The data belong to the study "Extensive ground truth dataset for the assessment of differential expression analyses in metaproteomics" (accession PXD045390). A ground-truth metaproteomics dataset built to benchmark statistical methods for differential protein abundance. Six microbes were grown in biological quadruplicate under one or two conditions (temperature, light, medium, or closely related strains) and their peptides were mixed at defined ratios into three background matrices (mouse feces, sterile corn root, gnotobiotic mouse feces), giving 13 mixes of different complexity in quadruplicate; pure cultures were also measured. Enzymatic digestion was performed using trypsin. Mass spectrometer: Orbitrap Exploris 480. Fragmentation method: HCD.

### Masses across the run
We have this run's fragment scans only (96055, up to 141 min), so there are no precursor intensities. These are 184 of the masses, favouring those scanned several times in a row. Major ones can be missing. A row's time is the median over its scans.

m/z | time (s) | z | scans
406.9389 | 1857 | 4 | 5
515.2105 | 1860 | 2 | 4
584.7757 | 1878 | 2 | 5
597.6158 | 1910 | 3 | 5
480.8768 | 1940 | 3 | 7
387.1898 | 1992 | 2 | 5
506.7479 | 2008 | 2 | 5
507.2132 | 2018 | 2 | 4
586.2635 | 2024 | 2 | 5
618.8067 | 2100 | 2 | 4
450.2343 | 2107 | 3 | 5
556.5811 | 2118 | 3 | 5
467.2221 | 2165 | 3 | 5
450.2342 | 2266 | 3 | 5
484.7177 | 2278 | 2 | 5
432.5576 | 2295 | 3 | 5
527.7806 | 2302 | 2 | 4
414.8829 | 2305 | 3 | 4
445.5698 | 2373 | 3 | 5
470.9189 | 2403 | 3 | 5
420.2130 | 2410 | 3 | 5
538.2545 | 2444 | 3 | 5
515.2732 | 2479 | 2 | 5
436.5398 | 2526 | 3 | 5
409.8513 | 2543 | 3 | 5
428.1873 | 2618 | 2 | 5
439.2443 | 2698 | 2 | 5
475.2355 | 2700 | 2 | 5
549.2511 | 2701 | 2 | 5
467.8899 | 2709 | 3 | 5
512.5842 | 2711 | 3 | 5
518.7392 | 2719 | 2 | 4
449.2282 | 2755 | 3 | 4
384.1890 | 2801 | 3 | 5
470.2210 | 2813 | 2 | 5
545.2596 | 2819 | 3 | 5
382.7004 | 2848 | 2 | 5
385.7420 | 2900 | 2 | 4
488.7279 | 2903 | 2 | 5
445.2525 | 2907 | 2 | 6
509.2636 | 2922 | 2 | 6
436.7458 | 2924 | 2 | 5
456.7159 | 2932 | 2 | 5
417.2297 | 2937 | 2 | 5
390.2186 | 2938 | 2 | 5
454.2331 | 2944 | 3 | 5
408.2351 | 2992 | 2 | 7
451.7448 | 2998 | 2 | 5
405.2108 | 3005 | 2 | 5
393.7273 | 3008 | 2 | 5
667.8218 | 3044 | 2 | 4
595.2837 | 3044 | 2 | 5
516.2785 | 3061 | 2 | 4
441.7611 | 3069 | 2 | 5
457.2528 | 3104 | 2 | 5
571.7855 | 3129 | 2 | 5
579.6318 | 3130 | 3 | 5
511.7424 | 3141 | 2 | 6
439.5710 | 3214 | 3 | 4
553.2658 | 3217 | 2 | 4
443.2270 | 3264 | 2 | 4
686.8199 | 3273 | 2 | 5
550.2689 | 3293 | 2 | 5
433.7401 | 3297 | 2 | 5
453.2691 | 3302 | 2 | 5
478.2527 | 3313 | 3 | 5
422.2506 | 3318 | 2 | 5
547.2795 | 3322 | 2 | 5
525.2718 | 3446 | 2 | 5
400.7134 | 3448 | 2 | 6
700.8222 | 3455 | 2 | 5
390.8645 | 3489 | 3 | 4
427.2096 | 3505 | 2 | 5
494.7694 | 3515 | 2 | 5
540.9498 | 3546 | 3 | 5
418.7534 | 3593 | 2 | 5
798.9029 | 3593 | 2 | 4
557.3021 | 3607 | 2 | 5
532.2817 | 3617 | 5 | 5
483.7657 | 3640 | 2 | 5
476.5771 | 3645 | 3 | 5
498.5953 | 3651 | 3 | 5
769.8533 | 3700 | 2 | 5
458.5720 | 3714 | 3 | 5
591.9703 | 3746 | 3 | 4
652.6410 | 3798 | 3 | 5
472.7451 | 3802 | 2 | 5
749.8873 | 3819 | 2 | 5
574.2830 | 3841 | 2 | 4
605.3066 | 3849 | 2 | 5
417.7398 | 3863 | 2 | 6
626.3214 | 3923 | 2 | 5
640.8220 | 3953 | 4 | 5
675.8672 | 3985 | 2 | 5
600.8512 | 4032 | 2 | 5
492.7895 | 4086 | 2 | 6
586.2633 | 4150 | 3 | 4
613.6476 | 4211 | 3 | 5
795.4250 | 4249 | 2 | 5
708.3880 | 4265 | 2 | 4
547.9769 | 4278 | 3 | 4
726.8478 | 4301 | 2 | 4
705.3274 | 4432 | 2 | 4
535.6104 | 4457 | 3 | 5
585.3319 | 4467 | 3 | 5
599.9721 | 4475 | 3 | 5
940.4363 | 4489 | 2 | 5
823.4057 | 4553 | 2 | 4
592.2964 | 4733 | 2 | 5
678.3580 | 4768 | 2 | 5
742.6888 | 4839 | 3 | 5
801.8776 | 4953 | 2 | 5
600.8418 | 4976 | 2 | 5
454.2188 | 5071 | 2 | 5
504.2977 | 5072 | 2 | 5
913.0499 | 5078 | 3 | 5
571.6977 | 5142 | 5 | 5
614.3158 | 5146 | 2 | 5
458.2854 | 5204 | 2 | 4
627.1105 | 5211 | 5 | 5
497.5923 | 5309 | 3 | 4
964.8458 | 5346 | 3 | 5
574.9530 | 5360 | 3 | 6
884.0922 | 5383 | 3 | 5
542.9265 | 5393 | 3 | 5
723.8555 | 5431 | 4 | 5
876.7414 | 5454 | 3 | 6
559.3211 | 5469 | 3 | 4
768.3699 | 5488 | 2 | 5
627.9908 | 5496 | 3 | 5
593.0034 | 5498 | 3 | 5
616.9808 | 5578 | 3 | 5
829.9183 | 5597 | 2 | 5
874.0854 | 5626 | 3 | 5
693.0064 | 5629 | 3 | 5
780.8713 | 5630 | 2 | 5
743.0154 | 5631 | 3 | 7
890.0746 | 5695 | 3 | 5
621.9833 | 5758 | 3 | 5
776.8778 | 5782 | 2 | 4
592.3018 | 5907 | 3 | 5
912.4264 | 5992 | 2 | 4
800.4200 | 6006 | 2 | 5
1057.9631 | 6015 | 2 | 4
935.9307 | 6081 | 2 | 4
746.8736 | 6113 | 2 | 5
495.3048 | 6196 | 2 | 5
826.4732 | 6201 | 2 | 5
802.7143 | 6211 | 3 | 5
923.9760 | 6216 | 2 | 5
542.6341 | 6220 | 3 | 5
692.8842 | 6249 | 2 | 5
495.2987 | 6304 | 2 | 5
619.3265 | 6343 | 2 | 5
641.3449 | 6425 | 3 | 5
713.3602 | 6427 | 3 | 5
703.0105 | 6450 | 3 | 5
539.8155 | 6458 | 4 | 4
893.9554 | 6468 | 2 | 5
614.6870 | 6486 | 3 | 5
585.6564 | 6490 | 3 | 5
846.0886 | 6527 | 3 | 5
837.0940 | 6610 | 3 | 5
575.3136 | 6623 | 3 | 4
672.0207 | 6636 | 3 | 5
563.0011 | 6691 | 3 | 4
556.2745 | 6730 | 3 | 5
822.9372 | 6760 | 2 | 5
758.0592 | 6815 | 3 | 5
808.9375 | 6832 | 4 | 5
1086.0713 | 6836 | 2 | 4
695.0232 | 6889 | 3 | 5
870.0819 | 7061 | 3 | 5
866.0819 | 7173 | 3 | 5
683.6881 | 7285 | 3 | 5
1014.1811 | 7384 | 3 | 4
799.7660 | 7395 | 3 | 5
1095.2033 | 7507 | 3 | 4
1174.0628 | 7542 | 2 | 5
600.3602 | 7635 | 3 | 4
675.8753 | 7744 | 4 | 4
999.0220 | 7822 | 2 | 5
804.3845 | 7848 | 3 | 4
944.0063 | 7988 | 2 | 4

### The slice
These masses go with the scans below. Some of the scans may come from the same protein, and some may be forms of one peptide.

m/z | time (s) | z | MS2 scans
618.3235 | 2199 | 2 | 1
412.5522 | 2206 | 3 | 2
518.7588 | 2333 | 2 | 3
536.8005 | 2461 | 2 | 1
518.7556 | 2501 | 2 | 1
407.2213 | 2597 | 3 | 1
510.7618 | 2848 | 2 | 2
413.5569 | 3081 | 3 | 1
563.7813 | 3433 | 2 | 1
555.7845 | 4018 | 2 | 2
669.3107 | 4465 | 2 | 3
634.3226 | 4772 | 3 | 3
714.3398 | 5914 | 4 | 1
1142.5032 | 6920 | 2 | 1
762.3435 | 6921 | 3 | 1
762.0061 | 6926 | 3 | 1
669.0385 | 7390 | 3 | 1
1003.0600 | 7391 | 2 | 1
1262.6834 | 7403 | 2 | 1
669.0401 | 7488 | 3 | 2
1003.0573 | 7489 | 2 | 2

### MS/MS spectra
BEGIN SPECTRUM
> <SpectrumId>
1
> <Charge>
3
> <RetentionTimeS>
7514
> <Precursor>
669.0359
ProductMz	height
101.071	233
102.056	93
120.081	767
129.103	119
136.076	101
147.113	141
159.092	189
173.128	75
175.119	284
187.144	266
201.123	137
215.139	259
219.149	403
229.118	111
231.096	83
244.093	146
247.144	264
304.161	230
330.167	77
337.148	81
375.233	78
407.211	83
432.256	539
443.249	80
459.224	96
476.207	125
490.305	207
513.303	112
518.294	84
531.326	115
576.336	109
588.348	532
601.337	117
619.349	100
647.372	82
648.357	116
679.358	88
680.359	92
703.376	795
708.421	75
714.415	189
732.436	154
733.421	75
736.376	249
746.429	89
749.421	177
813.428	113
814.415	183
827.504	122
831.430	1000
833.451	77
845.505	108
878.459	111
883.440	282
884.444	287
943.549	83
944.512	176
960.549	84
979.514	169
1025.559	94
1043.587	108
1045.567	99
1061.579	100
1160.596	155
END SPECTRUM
Proposed peptide: VFTGLTLLDTIQN[Deamidated]GVGSIR
Certainty: confident
Other possibilities: none found
Source protein: Ribonucleoside-diphosphate reductase subunit beta (nrdF, Q1MBD6, Rhizobium johnstonii)
Fragment assignments: 831.430 = y8 | 703.376 = y7 | 120.081 = imm F | 432.256 = y4 | 588.348 = y6 | 219.149 = a2 | 175.119 = y1 | 187.144 = LT-28 internal | 247.144 = b2 | 215.139 = LT internal | 101.071 = imm Q | 490.305 = a5 | 714.415 = b7-18 | 814.415 = y8-17 | 944.512 = y9 | 1160.596 = y11 | 732.436 = b7 | 244.093 = QN[Deamidated] internal | 201.123 = SI internal | 827.504 = b8-18 | 601.337 = b6-18 | 531.326 = y5 | 813.428 = y8-18 | 229.118 = LD internal | 1043.587 = b10-18 | 845.505 = b8 | 1061.579 = b10 | 619.349 = b6 | 1045.567 = y10 | 960.549 = b9 | 518.294 = b5 | 407.211 = y8-18^2+ | 443.249 = TLLD internal | 375.233 = y3 | 330.167 = LDT internal | 173.128 = SI-28 internal

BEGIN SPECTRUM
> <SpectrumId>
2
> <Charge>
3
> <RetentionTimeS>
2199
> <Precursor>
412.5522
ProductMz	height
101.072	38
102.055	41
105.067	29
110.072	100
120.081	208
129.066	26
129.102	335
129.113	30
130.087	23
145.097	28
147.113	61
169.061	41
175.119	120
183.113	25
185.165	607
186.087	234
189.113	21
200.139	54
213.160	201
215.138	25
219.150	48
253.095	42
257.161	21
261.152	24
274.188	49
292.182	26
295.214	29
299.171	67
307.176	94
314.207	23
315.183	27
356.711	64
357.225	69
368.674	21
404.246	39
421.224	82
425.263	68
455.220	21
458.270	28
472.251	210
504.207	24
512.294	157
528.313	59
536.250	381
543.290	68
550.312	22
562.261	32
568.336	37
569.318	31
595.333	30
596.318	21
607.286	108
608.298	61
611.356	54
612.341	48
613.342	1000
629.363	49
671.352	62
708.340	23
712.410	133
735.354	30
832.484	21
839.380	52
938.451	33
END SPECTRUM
Proposed peptide: AKLTNTADM[Oxidation]VR
Certainty: confident
Other possibilities: none found
Source protein: Ribonucleoside-diphosphate reductase subunit beta (nrdF, Q1MBD6, Rhizobium johnstonii)
Fragment assignments: 536.250 = y4 | 472.251 = y4-64 | 175.119 = y1 | 607.286 = y5 | 421.224 = y3 | 357.225 = y3-64 | 543.290 = y5-64 | 528.313 = b5 | 200.139 = b2 | 611.356 = b6-18 | 274.188 = y2 | 629.363 = b6 | 612.341 = b6-17 | 129.113 = imm R | 295.214 = b3-18 | 315.183 = b6^2+ | 183.113 = b2-17 | 708.340 = y6 | 257.161 = y2-17
Probable co-eluting peptide: LVTSHLR, charge 2, m/z 413.25; its peaks: 213.160 = b2 | 314.207 = b3 | 425.263 = y3 | 512.294 = y4 | 613.342 = y5 | 712.410 = y6

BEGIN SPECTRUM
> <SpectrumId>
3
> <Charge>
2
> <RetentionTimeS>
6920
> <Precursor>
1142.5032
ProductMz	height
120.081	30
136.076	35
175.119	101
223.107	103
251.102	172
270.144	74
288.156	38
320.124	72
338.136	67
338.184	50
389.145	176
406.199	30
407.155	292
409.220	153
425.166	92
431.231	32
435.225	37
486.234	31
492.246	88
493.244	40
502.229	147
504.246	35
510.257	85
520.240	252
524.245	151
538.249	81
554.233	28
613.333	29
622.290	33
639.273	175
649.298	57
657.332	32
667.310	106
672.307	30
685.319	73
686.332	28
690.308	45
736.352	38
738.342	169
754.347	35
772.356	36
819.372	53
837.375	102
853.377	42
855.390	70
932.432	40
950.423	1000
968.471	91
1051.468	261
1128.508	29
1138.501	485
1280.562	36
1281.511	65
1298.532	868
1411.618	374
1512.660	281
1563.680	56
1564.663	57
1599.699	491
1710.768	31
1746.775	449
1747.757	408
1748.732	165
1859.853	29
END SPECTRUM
Proposed peptide: SYSSIFSTLC[Carbamidomethyl]STPDVDDAYR
Certainty: confident
Other possibilities: none found
Source protein: Ribonucleoside-diphosphate reductase subunit beta (nrdF, Q1MBD6, Rhizobium johnstonii)
Fragment assignments: 950.423 = y8 | 1298.532 = y11 | 1599.699 = y14 | 1138.501 = y10 | 1746.775 = y15 | 1411.618 = y12 | 407.155 = b4-18 | 1512.660 = y13 | 1051.468 = y9 | 520.240 = b5-18 | 639.273 = y5 | 251.102 = b2 | 738.342 = y6 | 409.220 = y3 | 524.245 = y4 | 667.310 = b6-18 | 223.107 = a2 | 175.119 = y1 | 425.166 = b4 | 968.471 = b9-18 | 510.257 = a5 | 538.249 = b5 | 270.144 = SSI-18 internal | 685.319 = b6 | 320.124 = b3-18 | 855.390 = b8-18 | 338.136 = b3 | 1281.511 = y11-17 | 338.184 = y2 | 853.377 = y7 | 288.156 = SSI internal | 435.225 = SSIF internal | 772.356 = b7 | 754.347 = b7-18 | 136.076 = imm Y | 120.081 = imm F | 1859.853 = y16 | 1128.508 = b10-18

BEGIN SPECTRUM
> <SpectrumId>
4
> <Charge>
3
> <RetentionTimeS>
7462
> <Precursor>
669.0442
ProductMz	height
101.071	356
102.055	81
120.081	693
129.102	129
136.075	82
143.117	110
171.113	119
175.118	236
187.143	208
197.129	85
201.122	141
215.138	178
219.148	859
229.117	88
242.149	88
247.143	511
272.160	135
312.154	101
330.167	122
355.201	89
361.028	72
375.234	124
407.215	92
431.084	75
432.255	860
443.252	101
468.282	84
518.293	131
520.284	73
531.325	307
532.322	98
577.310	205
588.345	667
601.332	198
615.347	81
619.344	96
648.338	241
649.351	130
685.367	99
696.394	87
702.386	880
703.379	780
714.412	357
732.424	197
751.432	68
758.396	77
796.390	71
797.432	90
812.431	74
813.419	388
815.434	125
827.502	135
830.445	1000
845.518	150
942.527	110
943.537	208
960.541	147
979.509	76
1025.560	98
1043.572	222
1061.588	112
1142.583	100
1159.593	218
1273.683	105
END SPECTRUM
Proposed peptide: VFTGLTLLDTIQNGVGSIR isolated at M+1
Certainty: confident
Other possibilities: none found
Source protein: Ribonucleoside-diphosphate reductase subunit beta (nrdF, Q1MBD6, Rhizobium johnstonii)
Fragment assignments: 830.445 = y8 | 702.386 = y7 | 432.255 = y4 | 219.148 = a2 | 120.081 = imm F | 588.345 = y6 | 247.143 = b2 | 813.419 = y8-17 | 714.412 = b7-18 | 101.071 = imm Q | 531.325 = y5 | 175.118 = y1 | 1043.572 = b10-18 | 1159.593 = y11 | 187.143 = LT-28 internal | 943.537 = y9 | 601.332 = b6-18 | 732.424 = b7 | 215.138 = LT internal | 845.518 = b8 | 960.541 = b9 | 201.122 = SI internal | 272.160 = TGL internal | 827.502 = b8-18 | 518.293 = b5 | 375.234 = y3 | 330.167 = LDT internal | 171.113 = GL internal | 1061.588 = b10 | 942.527 = b9-18 | 143.117 = GL-28 internal | 312.154 = LDT-18 internal | 443.252 = TLLD internal | 1142.583 = y11-17 | 685.367 = y7-17 | 619.344 = b6 | 407.215 = y8-17^2+ | 242.149 = IQ internal | 229.117 = LD internal | 197.129 = LT-18 internal | 812.431 = y8-18

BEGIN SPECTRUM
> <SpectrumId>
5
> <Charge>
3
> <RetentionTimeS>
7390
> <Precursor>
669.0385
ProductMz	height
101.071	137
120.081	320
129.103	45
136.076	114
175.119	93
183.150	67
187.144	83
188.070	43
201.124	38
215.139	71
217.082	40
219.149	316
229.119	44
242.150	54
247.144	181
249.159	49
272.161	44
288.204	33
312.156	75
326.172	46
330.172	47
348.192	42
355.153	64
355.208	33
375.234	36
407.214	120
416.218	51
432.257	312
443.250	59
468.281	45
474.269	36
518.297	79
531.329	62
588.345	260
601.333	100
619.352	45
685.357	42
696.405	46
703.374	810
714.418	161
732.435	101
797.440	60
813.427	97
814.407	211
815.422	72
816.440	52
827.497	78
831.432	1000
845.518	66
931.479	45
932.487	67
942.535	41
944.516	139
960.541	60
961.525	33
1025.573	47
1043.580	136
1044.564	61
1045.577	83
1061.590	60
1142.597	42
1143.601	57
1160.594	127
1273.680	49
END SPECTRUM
The same precursor as scan 1, but 2 min earlier. Shared peaks include scan 1's y4, y5, y6, y7, y8, y9, y10 and y11.
Proposed peptide: VFTGLTLLDTIQN[Deamidated]GVGSIR
Certainty: confident
Other possibilities: none found
Source protein: Ribonucleoside-diphosphate reductase subunit beta (nrdF, Q1MBD6, Rhizobium johnstonii)
Fragment assignments: 831.432 = y8 | 703.374 = y7 | 120.081 = imm F | 219.149 = a2 | 432.257 = y4 | 588.345 = y6 | 814.407 = y8-17 | 247.144 = b2 | 714.418 = b7-18 | 944.516 = y9 | 101.071 = imm Q | 1043.580 = b10-18 | 1160.594 = y11 | 407.214 = y8-18^2+ | 732.435 = b7 | 601.333 = b6-18 | 813.427 = y8-18 | 175.119 = y1 | 187.144 = LT-28 internal | 1045.577 = y10 | 518.297 = b5 | 827.497 = b8-18 | 215.139 = LT internal | 845.518 = b8 | 531.329 = y5 | 1061.590 = b10 | 960.541 = b9 | 443.250 = TLLD internal | 242.150 = IQ internal | 416.218 = y8^2+ | 1273.680 = y12 | 619.352 = b6 | 229.119 = LD internal | 272.161 = TGL internal | 348.192 = b3 | 685.357 = y7-18 | 942.535 = b9-18 | 217.082 = DT internal | 201.124 = SI internal | 375.234 = y3 | 288.204 = y2

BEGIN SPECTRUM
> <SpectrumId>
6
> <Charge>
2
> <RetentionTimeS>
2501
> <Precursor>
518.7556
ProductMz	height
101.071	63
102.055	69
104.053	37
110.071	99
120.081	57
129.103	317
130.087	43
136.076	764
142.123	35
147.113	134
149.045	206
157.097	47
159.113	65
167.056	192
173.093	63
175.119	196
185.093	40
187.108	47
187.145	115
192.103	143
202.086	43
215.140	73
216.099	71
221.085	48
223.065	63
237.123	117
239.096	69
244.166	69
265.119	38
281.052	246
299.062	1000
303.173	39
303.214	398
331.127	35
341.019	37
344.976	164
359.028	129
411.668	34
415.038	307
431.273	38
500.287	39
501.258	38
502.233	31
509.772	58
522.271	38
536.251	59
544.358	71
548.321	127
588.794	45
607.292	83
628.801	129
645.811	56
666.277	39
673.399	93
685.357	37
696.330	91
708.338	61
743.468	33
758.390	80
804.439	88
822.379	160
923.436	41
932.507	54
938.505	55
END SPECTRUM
Against scan 2, this peptide measures about 199.14 Da lighter. Shared peaks include scan 2's y1, y4, y5 and y6.
Proposed peptide: LTNTADM[Oxidation]VR
Certainty: fairly confident
Other possibilities: none found
Source protein: Ribonucleoside-diphosphate reductase subunit beta (nrdF, Q1MBD6, Rhizobium johnstonii)
Fragment assignments: 175.119 = y1 | 822.379 = y7 | 187.145 = a2 | 607.292 = y5 | 215.140 = b2 | 708.338 = y6 | 536.251 = y4 | 923.436 = y8 | 104.053 = imm M
Probable co-eluting peptide: YTNDEQMELQRK, charge 3, m/z 518.91; its peaks: 147.113 = y1 | 265.119 = b2 | 303.214 = y2 | 431.273 = y3 | 544.358 = y4 | 673.399 = y5 | 804.439 = y6 | 932.507 = y7

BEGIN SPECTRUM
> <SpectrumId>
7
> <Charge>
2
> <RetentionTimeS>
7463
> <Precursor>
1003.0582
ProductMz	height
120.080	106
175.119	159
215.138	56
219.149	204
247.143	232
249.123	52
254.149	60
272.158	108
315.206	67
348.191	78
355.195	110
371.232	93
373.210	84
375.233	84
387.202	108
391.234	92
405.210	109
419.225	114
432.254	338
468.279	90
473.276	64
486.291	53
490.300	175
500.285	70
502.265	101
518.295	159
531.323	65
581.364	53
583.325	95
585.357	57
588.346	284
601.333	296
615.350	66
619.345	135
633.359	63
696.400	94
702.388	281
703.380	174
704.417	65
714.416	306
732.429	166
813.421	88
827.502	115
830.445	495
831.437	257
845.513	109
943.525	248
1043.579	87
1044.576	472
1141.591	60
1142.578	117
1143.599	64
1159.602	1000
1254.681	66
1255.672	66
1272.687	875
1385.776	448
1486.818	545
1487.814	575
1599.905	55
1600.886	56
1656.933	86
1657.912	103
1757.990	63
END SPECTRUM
Proposed peptide: VFTGLTLLDTIQNGVGSIR isolated at M+1
Certainty: confident
Other possibilities: none found
Source protein: Ribonucleoside-diphosphate reductase subunit beta (nrdF, Q1MBD6, Rhizobium johnstonii)
Fragment assignments: 1159.602 = y11 | 1272.687 = y12 | 1487.814 = y14 iso1 | 1486.818 = y14 | 830.445 = y8 | 1044.576 = y10 | 1385.776 = y13 | 432.254 = y4 | 714.416 = b7-18 | 601.333 = b6-18 | 588.346 = y6 | 702.388 = y7 | 943.525 = y9 | 247.143 = b2 | 219.149 = a2 | 490.300 = a5 | 732.429 = b7 | 175.119 = y1 | 518.295 = b5 | 619.345 = b6 | 1142.578 = y11-17 | 827.502 = b8-18 | 419.225 = FTGL internal | 405.210 = b4 | 845.513 = b8 | 272.158 = TGL internal | 387.202 = b4-18 | 120.080 = imm F | 813.421 = y8-17 | 1043.579 = b10-18 | 1656.933 = y16 | 373.210 = TGLT internal | 375.233 = y3 | 348.191 = b3 | 500.285 = b5-18 | 1255.672 = y12-17 | 1254.681 = y12-18 | 531.323 = y5 | 254.149 = TGL-18 internal | 1141.591 = y11-18 | 215.138 = LT internal | 1599.905 = y15 | 249.123 = FT internal

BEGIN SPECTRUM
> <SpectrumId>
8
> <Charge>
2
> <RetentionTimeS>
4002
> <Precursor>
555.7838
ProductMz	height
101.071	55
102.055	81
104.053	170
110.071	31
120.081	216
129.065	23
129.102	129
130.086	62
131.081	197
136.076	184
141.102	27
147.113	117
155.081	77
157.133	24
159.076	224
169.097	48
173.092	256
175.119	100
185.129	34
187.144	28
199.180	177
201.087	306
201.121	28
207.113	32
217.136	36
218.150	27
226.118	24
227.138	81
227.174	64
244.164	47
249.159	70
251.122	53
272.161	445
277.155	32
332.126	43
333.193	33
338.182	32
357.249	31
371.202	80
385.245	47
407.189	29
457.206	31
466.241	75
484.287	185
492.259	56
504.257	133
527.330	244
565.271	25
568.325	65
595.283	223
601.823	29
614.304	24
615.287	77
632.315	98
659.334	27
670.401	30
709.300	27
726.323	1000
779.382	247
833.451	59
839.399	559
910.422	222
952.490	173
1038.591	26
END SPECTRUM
Proposed peptide: SALIMEQYR
Certainty: confident
Other possibilities: none found
Source protein: Ribonucleoside-diphosphate reductase subunit beta (nrdF, Q1MBD6, Rhizobium johnstonii)
Fragment assignments: 726.323 = y5 | 272.161 = b3 | 159.076 = b2 | 595.283 = y4 | 131.081 = a2 | 136.076 = imm Y | 199.180 = LI-28 internal | 952.490 = y7 | 104.053 = imm M | 175.119 = y1 | 102.055 = imm E | 466.241 = y3 | 227.174 = LI internal | 101.071 = imm Q | 385.245 = b4 | 244.164 = a3 | 185.129 = AL internal | 338.182 = y2 | 357.249 = a4 | 709.300 = y5-17 | 157.133 = AL-28 internal
Probable co-eluting peptide: AEMFQGNWK, charge 2, m/z 555.76; its peaks: 147.113 = y1 | 201.087 = b2 | 332.126 = b3 | 333.193 = y2 | 504.257 = y4 | 632.315 = y5 | 779.382 = y6 | 910.422 = y7

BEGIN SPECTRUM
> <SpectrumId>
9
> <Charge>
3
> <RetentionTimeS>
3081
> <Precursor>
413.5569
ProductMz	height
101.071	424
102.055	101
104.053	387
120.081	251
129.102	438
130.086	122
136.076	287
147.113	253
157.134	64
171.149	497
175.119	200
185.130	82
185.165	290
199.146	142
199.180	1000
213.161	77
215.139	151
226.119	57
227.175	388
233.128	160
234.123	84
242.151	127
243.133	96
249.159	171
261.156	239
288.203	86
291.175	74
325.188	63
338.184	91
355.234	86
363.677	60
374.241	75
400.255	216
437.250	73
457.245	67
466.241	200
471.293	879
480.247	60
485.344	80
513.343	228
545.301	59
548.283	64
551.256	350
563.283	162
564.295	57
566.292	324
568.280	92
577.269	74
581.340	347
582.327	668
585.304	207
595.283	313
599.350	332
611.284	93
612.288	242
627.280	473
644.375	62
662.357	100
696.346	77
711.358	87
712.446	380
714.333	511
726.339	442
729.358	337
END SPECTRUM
Against scan 8, the neutral mass is about 128.10 Da heavier. Shared peaks include scan 8's y1, y2, y3 and y4. Shifted by that mass: that scan's b3 to 400.255 (b4 here), b4 to 513.343 (b5 here).
Proposed peptide: KSALIMEQYR
Certainty: fairly confident
Other possibilities: none found
Source protein: Ribonucleoside-diphosphate reductase subunit beta (nrdF, Q1MBD6, Rhizobium johnstonii)
Fragment assignments: 101.071 = imm Q | 104.053 = imm M | 595.283 = y4 | 136.076 = imm Y | 513.343 = b5 | 400.255 = b4 | 466.241 = y3 | 175.119 = y1 | 102.055 = imm E | 338.184 = y2 | 485.344 = a5 | 577.269 = y4-18 | 644.375 = b6
Probable co-eluting peptide: ILQPLNK, charge 2, m/z 413.26; its peaks: 147.113 = y1 | 227.175 = b2 | 261.156 = y2 | 355.234 = b3 | 374.241 = y3 | 471.293 = y4 | 599.350 = y5

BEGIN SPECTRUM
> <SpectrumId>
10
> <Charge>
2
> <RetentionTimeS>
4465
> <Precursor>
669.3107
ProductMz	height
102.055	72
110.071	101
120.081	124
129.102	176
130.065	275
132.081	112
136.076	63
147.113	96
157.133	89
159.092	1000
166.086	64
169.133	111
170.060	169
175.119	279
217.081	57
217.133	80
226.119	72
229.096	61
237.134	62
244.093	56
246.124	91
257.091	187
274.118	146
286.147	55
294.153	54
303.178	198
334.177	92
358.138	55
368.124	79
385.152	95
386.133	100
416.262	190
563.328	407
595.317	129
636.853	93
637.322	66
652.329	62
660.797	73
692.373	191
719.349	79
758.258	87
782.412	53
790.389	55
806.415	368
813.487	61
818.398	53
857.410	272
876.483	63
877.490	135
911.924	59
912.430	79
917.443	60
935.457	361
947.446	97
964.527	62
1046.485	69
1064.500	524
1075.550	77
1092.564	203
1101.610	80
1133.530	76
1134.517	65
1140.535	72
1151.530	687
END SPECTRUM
Proposed peptide: WSEENEFLQR
Certainty: confident
Other possibilities: none found
Source protein: Ribonucleoside-diphosphate reductase subunit beta (nrdF, Q1MBD6, Rhizobium johnstonii)
Fragment assignments: 159.092 = imm W | 1151.530 = y9 | 1064.500 = y8 | 563.328 = y4 | 806.415 = y6 | 935.457 = y7 | 175.119 = y1 | 303.178 = y2 | 692.373 = y5 | 416.262 = y3 | 274.118 = b2 | 120.081 = imm F | 385.152 = b3-18 | 246.124 = a2 | 758.258 = b6-17 | 1133.530 = y9-18 | 660.797 = precursor-17^2+ | 102.055 = imm E | 1046.485 = y8-18 | 917.443 = y7-18 | 217.081 = SE internal | 244.093 = EN internal

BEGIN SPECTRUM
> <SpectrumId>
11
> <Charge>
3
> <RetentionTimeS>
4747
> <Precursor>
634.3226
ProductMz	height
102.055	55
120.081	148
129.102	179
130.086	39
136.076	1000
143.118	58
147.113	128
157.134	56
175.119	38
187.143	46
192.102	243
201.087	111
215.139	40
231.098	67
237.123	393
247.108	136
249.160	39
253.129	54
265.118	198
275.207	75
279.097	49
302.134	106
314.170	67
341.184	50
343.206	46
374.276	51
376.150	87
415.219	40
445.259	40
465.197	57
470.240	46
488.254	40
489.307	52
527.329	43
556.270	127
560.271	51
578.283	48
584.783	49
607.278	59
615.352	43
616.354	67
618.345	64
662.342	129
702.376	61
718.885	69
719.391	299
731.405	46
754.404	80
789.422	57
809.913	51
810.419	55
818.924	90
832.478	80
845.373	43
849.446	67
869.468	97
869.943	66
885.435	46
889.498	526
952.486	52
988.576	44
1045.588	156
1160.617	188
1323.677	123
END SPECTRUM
Proposed peptide: YTEALYDGVGLTEDVKK
Certainty: confident
Other possibilities: none found
Source protein: Ribonucleoside-diphosphate reductase subunit beta (nrdF, Q1MBD6, Rhizobium johnstonii)
Fragment assignments: 136.076 = imm Y | 889.498 = y8 | 237.123 = a2 | 719.391 = y6 | 265.118 = b2 | 1160.617 = y11 | 129.102 = y1-18 | 1045.588 = y10 | 247.108 = b2-18 | 662.342 = y12^2+ | 147.113 = y1 | 1323.677 = y12 | 201.087 = EA internal | 302.134 = TEA internal | 818.924 = y15^2+ | 376.150 = b3-18 | 832.478 = y7 | 754.404 = y14^2+ | 275.207 = y2 | 718.885 = y13^2+ | 314.170 = EAL internal | 231.098 = TE internal | 618.345 = y5 | 465.197 = b4 | 810.419 = y15-17^2+ | 102.055 = imm E | 489.307 = y4 | 560.271 = b5-18 | 809.913 = y15-18^2+ | 374.276 = y3 | 279.097 = YD internal | 578.283 = b5 | 187.143 = LT-28 internal | 415.219 = TEAL internal | 215.139 = LT internal | 130.086 = y1-17

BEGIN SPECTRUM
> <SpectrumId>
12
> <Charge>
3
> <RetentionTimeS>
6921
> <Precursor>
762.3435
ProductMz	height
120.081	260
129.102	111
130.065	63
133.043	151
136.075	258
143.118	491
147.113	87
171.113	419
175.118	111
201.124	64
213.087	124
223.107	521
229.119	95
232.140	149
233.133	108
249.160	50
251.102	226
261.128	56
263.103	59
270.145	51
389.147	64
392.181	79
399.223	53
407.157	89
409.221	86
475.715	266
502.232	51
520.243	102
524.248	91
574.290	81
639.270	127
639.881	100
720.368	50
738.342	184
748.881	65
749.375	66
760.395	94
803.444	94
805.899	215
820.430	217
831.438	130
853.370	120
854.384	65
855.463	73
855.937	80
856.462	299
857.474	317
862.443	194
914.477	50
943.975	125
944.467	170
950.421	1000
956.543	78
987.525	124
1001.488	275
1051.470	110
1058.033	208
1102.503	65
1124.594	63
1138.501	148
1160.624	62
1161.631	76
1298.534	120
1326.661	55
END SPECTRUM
Proposed peptide: SYSSIFSTLC[Carbamidomethyl]STPDVDDAYR isolated at M+1
Certainty: confident
Other possibilities: none found
Source protein: Ribonucleoside-diphosphate reductase subunit beta (nrdF, Q1MBD6, Rhizobium johnstonii)
Fragment assignments: 950.421 = y8 | 223.107 = a2 | 475.715 = y8^2+ | 120.081 = imm F | 136.075 = imm Y | 251.102 = b2 | 738.342 = y6 | 133.043 = imm C(cam) | 1138.501 = y10 | 639.270 = y5 | 853.370 = y7 | 1298.534 = y11 | 175.118 = y1 | 1051.470 = y9 | 520.243 = b5-18 | 524.248 = y4 | 407.157 = b4-18 | 409.221 = y3

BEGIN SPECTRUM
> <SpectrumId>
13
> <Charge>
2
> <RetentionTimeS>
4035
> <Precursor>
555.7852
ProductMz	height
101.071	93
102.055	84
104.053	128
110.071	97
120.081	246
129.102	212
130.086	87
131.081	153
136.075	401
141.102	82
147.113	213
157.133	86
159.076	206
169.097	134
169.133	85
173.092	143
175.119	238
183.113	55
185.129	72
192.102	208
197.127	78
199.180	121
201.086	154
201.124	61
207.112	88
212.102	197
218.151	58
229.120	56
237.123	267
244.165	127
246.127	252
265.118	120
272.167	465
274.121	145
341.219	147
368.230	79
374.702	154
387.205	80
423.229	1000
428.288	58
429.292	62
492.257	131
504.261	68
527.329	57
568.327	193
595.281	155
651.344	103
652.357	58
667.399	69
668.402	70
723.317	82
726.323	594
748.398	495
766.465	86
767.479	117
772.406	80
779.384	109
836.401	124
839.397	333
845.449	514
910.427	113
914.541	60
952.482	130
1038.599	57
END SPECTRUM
The same precursor as scan 8. The peaks in common include that scan's b2, y1, y4, y5 and y7.
Proposed peptide: SALIMEQYR
Certainty: fairly confident
Other possibilities: none found
Source protein: Ribonucleoside-diphosphate reductase subunit beta (nrdF, Q1MBD6, Rhizobium johnstonii)
Fragment assignments: 726.323 = y5 | 136.075 = imm Y | 839.397 = y6 | 175.119 = y1 | 159.076 = b2 | 595.281 = y4 | 131.081 = a2 | 952.482 = y7 | 104.053 = imm M | 244.165 = a3 | 101.071 = imm Q | 102.055 = imm E

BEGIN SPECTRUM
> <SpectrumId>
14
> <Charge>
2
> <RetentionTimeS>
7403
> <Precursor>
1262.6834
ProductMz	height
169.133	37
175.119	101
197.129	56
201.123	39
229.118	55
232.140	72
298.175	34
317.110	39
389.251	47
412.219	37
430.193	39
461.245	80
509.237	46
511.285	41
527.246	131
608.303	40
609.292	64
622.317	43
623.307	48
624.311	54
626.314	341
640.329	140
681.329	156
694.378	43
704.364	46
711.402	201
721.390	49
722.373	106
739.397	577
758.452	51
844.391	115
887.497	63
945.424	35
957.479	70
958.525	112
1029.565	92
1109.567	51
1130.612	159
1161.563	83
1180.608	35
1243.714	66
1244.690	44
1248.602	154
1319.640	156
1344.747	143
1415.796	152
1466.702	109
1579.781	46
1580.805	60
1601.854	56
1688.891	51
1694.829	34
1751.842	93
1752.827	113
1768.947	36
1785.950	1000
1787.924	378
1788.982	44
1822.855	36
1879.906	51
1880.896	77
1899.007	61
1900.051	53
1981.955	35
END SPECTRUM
Proposed peptide: VPLSNDIPSWATLTAAEQQLTIR
Certainty: fairly confident
Other possibilities: none found
Source protein: Ribonucleoside-diphosphate reductase subunit beta (nrdF, Q1MBD6, Rhizobium johnstonii)
Fragment assignments: 1785.950 = y16 | 739.397 = b7 | 626.314 = b6 | 711.402 = a7 | 1130.612 = y10 | 1415.796 = y13 | 1344.747 = y12 | 640.329 = PLSNDI internal | 527.246 = PLSND internal | 958.525 = y8 | 722.373 = b7-17 | 175.119 = y1 | 1029.565 = y9 | 1243.714 = y11 | 609.292 = b6-17 | 887.497 = y7 | 1899.007 = y17 | 1601.854 = y14 | 197.129 = b2 | 229.118 = DI internal | 758.452 = y6 | 1109.567 = b10 | 1688.891 = y15 | 721.390 = b7-18 | 389.251 = y3 | 511.285 = b5 | 608.303 = b6-18 | 430.193 = LSND internal | 201.123 = LS internal | 317.110 = SND internal | 169.133 = a2 | 412.219 = PLSN internal | 1768.947 = y16-17 | 1180.608 = b11 | 298.175 = PLS internal

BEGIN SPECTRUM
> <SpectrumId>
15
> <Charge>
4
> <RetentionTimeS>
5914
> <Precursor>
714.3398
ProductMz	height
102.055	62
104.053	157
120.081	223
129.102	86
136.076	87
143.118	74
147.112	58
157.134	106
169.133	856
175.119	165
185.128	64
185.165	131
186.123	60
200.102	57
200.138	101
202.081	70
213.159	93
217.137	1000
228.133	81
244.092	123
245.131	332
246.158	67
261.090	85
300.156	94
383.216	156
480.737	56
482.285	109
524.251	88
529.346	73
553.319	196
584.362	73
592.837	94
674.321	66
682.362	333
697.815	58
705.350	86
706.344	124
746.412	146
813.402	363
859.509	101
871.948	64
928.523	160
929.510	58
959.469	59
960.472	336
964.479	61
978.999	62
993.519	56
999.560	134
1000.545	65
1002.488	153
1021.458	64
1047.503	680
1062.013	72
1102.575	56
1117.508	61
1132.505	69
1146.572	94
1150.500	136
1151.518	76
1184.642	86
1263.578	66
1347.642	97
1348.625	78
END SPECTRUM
Proposed peptide: LMEDAATPHEEAVLSNVSFMEAVHAR
Certainty: confident
Other possibilities: none found
Source protein: Ribonucleoside-diphosphate reductase subunit beta (nrdF, Q1MBD6, Rhizobium johnstonii)
Fragment assignments: 217.137 = a2 | 1047.503 = y9 | 813.402 = y7 | 960.472 = y8 | 682.362 = y6 | 245.131 = b2 | 120.081 = imm F | 553.319 = y5 | 175.119 = y1 | 104.053 = imm M | 383.216 = y3 | 185.165 = VL-28 internal | 482.285 = y4 | 1347.642 = y12 | 300.156 = EAV internal | 1146.572 = y10 | 213.159 = VL internal | 524.251 = y9^2+ | 261.090 = ME internal | 1151.518 = b21^2+ | 1062.013 = y19^2+ | 202.081 = SN internal | 246.158 = y2 | 674.321 = y12^2+ | 102.055 = imm E | 697.815 = b13^2+ | 480.737 = y8^2+

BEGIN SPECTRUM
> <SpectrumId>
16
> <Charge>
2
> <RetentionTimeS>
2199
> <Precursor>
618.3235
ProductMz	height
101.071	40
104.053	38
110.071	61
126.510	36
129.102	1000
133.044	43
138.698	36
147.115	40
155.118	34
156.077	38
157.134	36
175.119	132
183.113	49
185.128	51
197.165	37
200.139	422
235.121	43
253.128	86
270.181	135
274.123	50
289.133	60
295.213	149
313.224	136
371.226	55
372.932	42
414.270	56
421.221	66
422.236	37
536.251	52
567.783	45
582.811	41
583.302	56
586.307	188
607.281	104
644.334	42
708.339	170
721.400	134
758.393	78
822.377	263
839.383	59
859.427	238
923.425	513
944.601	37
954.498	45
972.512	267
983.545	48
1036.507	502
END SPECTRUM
The same neutral mass as scan 2, at another charge and at about the same time. The peaks in common include that scan's b2, y1, y3, y4, y5 and y6.
Proposed peptide: AKLTNTADM[Oxidation]VR
Certainty: confident
Other possibilities: none found
Source protein: Ribonucleoside-diphosphate reductase subunit beta (nrdF, Q1MBD6, Rhizobium johnstonii)
Fragment assignments: 923.425 = y8 | 1036.507 = y9 | 200.139 = b2 | 972.512 = y9-64 | 822.377 = y7 | 859.427 = y8-64 | 708.339 = y6 | 295.213 = b3-18 | 313.224 = b3 | 175.119 = y1 | 607.281 = y5 | 421.221 = y3 | 414.270 = b4 | 536.251 = y4 | 183.113 = b2-17 | 644.334 = y6-64 | 582.811 = y10^2+ | 104.053 = imm M

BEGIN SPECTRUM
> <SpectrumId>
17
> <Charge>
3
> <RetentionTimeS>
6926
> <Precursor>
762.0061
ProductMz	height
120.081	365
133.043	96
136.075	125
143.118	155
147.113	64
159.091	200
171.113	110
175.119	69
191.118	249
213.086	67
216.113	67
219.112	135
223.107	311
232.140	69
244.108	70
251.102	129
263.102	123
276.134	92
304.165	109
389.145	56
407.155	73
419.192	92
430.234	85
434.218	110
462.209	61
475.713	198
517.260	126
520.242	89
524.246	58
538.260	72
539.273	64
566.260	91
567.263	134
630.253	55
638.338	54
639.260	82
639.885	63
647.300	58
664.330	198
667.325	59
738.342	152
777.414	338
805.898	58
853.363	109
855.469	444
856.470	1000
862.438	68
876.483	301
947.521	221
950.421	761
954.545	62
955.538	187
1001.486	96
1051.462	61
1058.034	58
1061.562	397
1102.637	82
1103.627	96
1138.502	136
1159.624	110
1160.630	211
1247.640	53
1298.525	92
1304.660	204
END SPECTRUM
The same neutral mass as scan 3, in a different charge state and at about the same time. Shared peaks include scan 3's y1, y4, y6, y7, y8, y9, y10 and y11.
Proposed peptide: SYSSIFSTLC[Carbamidomethyl]STPDVDDAYR
Certainty: confident
Other possibilities: none found
Source protein: Ribonucleoside-diphosphate reductase subunit beta (nrdF, Q1MBD6, Rhizobium johnstonii)
Fragment assignments: 950.421 = y8 | 120.081 = imm F | 223.107 = a2 | 475.713 = y8^2+ | 738.342 = y6 | 1138.502 = y10 | 251.102 = b2 | 136.075 = imm Y | 853.363 = y7 | 133.043 = imm C(cam) | 1298.525 = y11 | 520.242 = b5-18 | 407.155 = b4-18 | 175.119 = y1 | 1051.462 = y9 | 524.246 = y4

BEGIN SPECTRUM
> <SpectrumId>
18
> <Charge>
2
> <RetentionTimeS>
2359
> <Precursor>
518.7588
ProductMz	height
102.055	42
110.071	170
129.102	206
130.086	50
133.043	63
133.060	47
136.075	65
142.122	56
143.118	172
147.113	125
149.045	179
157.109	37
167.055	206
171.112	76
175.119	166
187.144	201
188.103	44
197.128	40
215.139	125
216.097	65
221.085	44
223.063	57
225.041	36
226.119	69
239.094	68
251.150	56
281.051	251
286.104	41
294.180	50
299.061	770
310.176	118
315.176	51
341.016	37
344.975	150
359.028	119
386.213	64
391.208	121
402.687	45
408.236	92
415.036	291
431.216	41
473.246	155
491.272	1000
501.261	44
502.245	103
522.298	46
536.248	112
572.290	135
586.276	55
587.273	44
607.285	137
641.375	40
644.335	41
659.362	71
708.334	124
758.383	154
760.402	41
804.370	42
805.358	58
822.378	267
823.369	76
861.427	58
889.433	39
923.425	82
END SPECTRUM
The same precursor as scan 6, but 2 min earlier. Recurring here: that scan's b2, y1, y4, y5, y6, y7 and y8.
Proposed peptide: LTNTADM[Oxidation]VR
Certainty: confident
Other possibilities: none found
Source protein: Ribonucleoside-diphosphate reductase subunit beta (nrdF, Q1MBD6, Rhizobium johnstonii)
Fragment assignments: 822.378 = y7 | 187.144 = a2 | 175.119 = y1 | 758.383 = y7-64 | 607.285 = y5 | 215.139 = b2 | 708.334 = y6 | 536.248 = y4 | 923.425 = y8 | 805.358 = y7-17 | 402.687 = y7-18^2+ | 501.261 = b5 | 804.370 = y7-18 | 644.335 = y6-64 | 197.128 = b2-18 | 157.109 = y1-18

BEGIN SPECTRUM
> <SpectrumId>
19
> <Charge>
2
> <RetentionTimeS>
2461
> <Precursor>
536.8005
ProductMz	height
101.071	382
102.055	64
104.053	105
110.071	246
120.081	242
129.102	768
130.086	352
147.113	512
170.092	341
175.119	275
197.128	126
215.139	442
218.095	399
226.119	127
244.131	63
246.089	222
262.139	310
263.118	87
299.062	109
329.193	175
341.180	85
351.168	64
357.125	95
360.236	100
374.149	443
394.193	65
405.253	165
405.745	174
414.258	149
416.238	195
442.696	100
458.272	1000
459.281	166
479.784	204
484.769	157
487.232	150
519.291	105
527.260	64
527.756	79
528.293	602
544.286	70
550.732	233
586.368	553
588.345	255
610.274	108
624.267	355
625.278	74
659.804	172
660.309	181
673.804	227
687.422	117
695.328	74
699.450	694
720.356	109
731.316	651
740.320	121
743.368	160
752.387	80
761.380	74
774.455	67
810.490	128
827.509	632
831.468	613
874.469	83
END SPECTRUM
Proposed peptide: NMQLKPVSR
Certainty: tentative
Other possibilities: NMQIKPVSR (tentative)
Source protein: Ribonucleoside-diphosphate reductase subunit beta (nrdF, Q1MBD6, Rhizobium johnstonii)
Fragment assignments (best match): 458.272 = y4 | 699.450 = y6 | 827.509 = y7 | 586.368 = y5 | 374.149 = b3 | 218.095 = a2 | 101.071 = imm Q | 175.119 = y1 | 246.089 = b2 | 405.745 = y7-17^2+ | 405.253 = y7-18^2+ | 487.232 = b4 | 414.258 = y7^2+ | 810.490 = y7-17 | 104.053 = imm M | 357.125 = b3-17

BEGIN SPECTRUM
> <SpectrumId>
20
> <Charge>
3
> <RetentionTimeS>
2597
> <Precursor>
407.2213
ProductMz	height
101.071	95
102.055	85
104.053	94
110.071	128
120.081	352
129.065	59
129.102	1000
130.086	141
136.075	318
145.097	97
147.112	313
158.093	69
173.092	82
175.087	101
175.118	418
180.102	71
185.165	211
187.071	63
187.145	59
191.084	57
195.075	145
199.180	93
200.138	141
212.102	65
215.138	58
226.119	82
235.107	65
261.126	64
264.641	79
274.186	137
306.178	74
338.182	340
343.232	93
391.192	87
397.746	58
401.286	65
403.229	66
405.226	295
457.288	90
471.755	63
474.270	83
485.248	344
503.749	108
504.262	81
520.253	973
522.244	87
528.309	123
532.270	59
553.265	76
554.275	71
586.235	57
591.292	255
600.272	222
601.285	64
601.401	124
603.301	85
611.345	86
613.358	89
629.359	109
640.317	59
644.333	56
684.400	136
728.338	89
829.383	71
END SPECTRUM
Against scan 16, the neutral mass is about 15.99 Da lighter. Recurring here: that scan's b2 and y1. Moved by the same mass: scan 16's y3 to 405.226, y4 to 520.253, y5 to 591.292.
Proposed peptide: AKLTNTADMVR
Certainty: confident
Other possibilities: none found
Source protein: Ribonucleoside-diphosphate reductase subunit beta (nrdF, Q1MBD6, Rhizobium johnstonii)
Fragment assignments: 520.253 = y4 | 175.118 = y1 | 405.226 = y3 | 591.292 = y5 | 200.138 = b2 | 274.186 = y2 | 528.309 = b5 | 629.359 = b6 | 104.053 = imm M | 343.232 = KLT internal | 611.345 = b6-18 | 306.178 = b6-18^2+ | 158.093 = y1-17
Probable co-eluting peptide: M[Oxidation]DKTGADFYR, charge 3, m/z 407.19; its peaks: 338.182 = y2 | 485.248 = y3 | 600.272 = y4 | 728.338 = y6 | 829.383 = y7

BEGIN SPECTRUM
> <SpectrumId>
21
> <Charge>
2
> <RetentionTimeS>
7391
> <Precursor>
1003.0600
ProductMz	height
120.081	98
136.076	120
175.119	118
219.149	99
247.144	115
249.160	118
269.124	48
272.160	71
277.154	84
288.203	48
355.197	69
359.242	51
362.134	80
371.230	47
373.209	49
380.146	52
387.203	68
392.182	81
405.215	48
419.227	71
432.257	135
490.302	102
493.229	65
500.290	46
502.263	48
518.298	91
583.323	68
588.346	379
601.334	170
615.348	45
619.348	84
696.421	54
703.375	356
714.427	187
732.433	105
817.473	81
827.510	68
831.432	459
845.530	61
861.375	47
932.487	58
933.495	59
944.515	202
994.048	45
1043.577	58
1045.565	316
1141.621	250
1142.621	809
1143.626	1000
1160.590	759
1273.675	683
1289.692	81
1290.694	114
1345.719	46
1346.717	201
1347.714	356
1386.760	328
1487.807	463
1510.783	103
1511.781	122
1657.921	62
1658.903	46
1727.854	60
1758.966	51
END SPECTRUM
The same neutral mass as scan 5, in a different charge state and at about the same time. Recurring here: that scan's y4, y6, y7, y8, y9, y10, y11 and y12.
Proposed peptide: VFTGLTLLDTIQN[Deamidated]GVGSIR
Certainty: fairly confident
Other possibilities: none found
Source protein: Ribonucleoside-diphosphate reductase subunit beta (nrdF, Q1MBD6, Rhizobium johnstonii)
Fragment assignments: 1160.590 = y11 | 1273.675 = y12 | 1487.807 = y14 | 831.432 = y8 | 588.346 = y6 | 703.375 = y7 | 1386.760 = y13 | 1045.565 = y10 | 944.515 = y9 | 601.334 = b6-18 | 432.257 = y4 | 175.119 = y1 | 247.144 = b2 | 732.433 = b7 | 490.302 = a5 | 219.149 = a2 | 120.081 = imm F | 518.298 = b5 | 619.348 = b6 | 272.160 = TGL internal | 419.227 = FTGL internal | 387.203 = b4-18 | 827.510 = b8-18 | 1657.921 = y16 | 1043.577 = b10-18 | 1758.966 = y17 | 373.209 = TGLT internal | 288.203 = y2 | 405.215 = b4 | 500.290 = b5-18 | 994.048 = precursor-18^2+

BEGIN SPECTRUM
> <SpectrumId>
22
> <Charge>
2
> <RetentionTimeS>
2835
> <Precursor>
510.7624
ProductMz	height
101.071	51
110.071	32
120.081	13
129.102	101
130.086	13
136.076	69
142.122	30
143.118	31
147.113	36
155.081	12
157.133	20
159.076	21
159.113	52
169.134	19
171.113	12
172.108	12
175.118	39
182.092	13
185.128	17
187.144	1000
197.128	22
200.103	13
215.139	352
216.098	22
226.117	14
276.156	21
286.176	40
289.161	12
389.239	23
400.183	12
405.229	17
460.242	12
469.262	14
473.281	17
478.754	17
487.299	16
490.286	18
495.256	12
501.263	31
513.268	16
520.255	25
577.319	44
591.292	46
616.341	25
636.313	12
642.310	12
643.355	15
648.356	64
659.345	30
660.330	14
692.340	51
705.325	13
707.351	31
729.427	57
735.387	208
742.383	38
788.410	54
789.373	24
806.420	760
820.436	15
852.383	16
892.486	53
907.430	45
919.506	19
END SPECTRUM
Against scan 6, the neutral mass is about 15.99 Da lighter. Shared peaks include scan 6's b2 and y1. Shifted by that mass: scan 6's y4 to 520.255, y5 to 591.292, y6 to 692.340, y8 to 907.430.
Proposed peptide: LTNTADMVR
Certainty: confident
Other possibilities: none found
Source protein: Ribonucleoside-diphosphate reductase subunit beta (nrdF, Q1MBD6, Rhizobium johnstonii)
Fragment assignments: 187.144 = a2 | 215.139 = b2 | 692.340 = y6 | 591.292 = y5 | 907.430 = y8 | 175.118 = y1 | 501.263 = b5 | 520.255 = y4 | 197.128 = b2-18 | 216.098 = TN internal | 405.229 = y3
Probable co-eluting peptide: TLASASTLEK, charge 2, m/z 510.78; its peaks: 147.113 = y1 | 276.156 = y2 | 286.176 = b3 | 389.239 = y3 | 490.286 = y4 | 577.319 = y5 | 648.356 = y6 | 735.387 = y7 | 806.420 = y8 | 919.506 = y9

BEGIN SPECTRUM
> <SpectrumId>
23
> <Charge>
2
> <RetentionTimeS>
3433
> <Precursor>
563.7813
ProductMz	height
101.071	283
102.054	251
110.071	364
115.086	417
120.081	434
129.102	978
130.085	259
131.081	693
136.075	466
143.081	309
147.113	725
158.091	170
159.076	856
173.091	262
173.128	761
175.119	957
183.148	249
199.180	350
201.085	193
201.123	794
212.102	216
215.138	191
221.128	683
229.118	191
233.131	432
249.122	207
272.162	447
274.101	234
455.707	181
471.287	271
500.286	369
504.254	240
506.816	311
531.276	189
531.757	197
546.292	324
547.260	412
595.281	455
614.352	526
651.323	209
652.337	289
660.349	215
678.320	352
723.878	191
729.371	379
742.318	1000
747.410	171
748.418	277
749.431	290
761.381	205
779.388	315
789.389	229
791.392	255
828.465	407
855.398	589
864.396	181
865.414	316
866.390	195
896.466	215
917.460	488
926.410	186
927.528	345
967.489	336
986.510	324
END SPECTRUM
Against scan 13, this peptide measures about 15.99 Da heavier. The peaks in common include scan 13's b2, y1 and y4. Shifted by that mass: that scan's y5 to 742.318, y6 to 855.398.
Proposed peptide: SALIM[Oxidation]EQYR
Certainty: confident
Other possibilities: none found
Source protein: Ribonucleoside-diphosphate reductase subunit beta (nrdF, Q1MBD6, Rhizobium johnstonii)
Fragment assignments: 742.318 = y5 | 175.119 = y1 | 159.076 = b2 | 131.081 = a2 | 855.398 = y6 | 136.075 = imm Y | 595.281 = y4 | 272.162 = b3 | 678.320 = y5-64 | 101.071 = imm Q | 102.054 = imm E | 789.389 = b7 | 761.381 = a7 | 158.091 = y1-17

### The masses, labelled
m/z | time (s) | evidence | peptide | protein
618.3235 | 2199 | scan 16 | AKLTNTADM[Oxidation]VR | nrdF
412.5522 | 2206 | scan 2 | AKLTNTADM[Oxidation]VR | nrdF
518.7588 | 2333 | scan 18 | LTNTADM[Oxidation]VR | nrdF
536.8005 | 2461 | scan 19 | NMQLKPVSR (I or L uncertain) | nrdF
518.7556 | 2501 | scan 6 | LTNTADM[Oxidation]VR | nrdF
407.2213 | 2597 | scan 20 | AKLTNTADMVR | nrdF
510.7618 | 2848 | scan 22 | LTNTADMVR | nrdF
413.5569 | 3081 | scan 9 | KSALIMEQYR | nrdF
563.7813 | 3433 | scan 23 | SALIM[Oxidation]EQYR | nrdF
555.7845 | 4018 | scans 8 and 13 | SALIMEQYR | nrdF
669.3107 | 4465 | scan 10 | WSEENEFLQR | nrdF
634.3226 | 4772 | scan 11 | YTEALYDGVGLTEDVKK | nrdF
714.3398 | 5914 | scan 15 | LMEDAATPHEEAVLSNVSFMEAVHAR | nrdF
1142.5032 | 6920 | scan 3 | SYSSIFSTLC[Carbamidomethyl]STPDVDDAYR | nrdF
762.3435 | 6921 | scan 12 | SYSSIFSTLC[Carbamidomethyl]STPDVDDAYR isolated at M+1 | nrdF
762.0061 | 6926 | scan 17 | SYSSIFSTLC[Carbamidomethyl]STPDVDDAYR | nrdF
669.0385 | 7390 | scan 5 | VFTGLTLLDTIQN[Deamidated]GVGSIR | nrdF
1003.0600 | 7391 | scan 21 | VFTGLTLLDTIQN[Deamidated]GVGSIR | nrdF
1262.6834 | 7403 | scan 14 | VPLSNDIPSWATLTAAEQQLTIR | nrdF
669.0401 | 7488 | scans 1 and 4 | VFTGLTLLDTIQNGVGSIR isolated at M+1 | nrdF
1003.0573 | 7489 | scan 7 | VFTGLTLLDTIQNGVGSIR isolated at M+1 | nrdF

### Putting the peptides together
- Scans 1, 2, 3, 4, 5, 6, 7, 8, 9, 10, 11, 12, 13, 14, 15, 16, 17, 18, 19, 20, 21, 22 and 23: 11 peptides of Ribonucleoside-diphosphate reductase subunit beta (nrdF, Q1MBD6, Rhizobium johnstonii). These scans cover residues 2-10, 41-148, 181-191 and 241-257 of its 324 residues.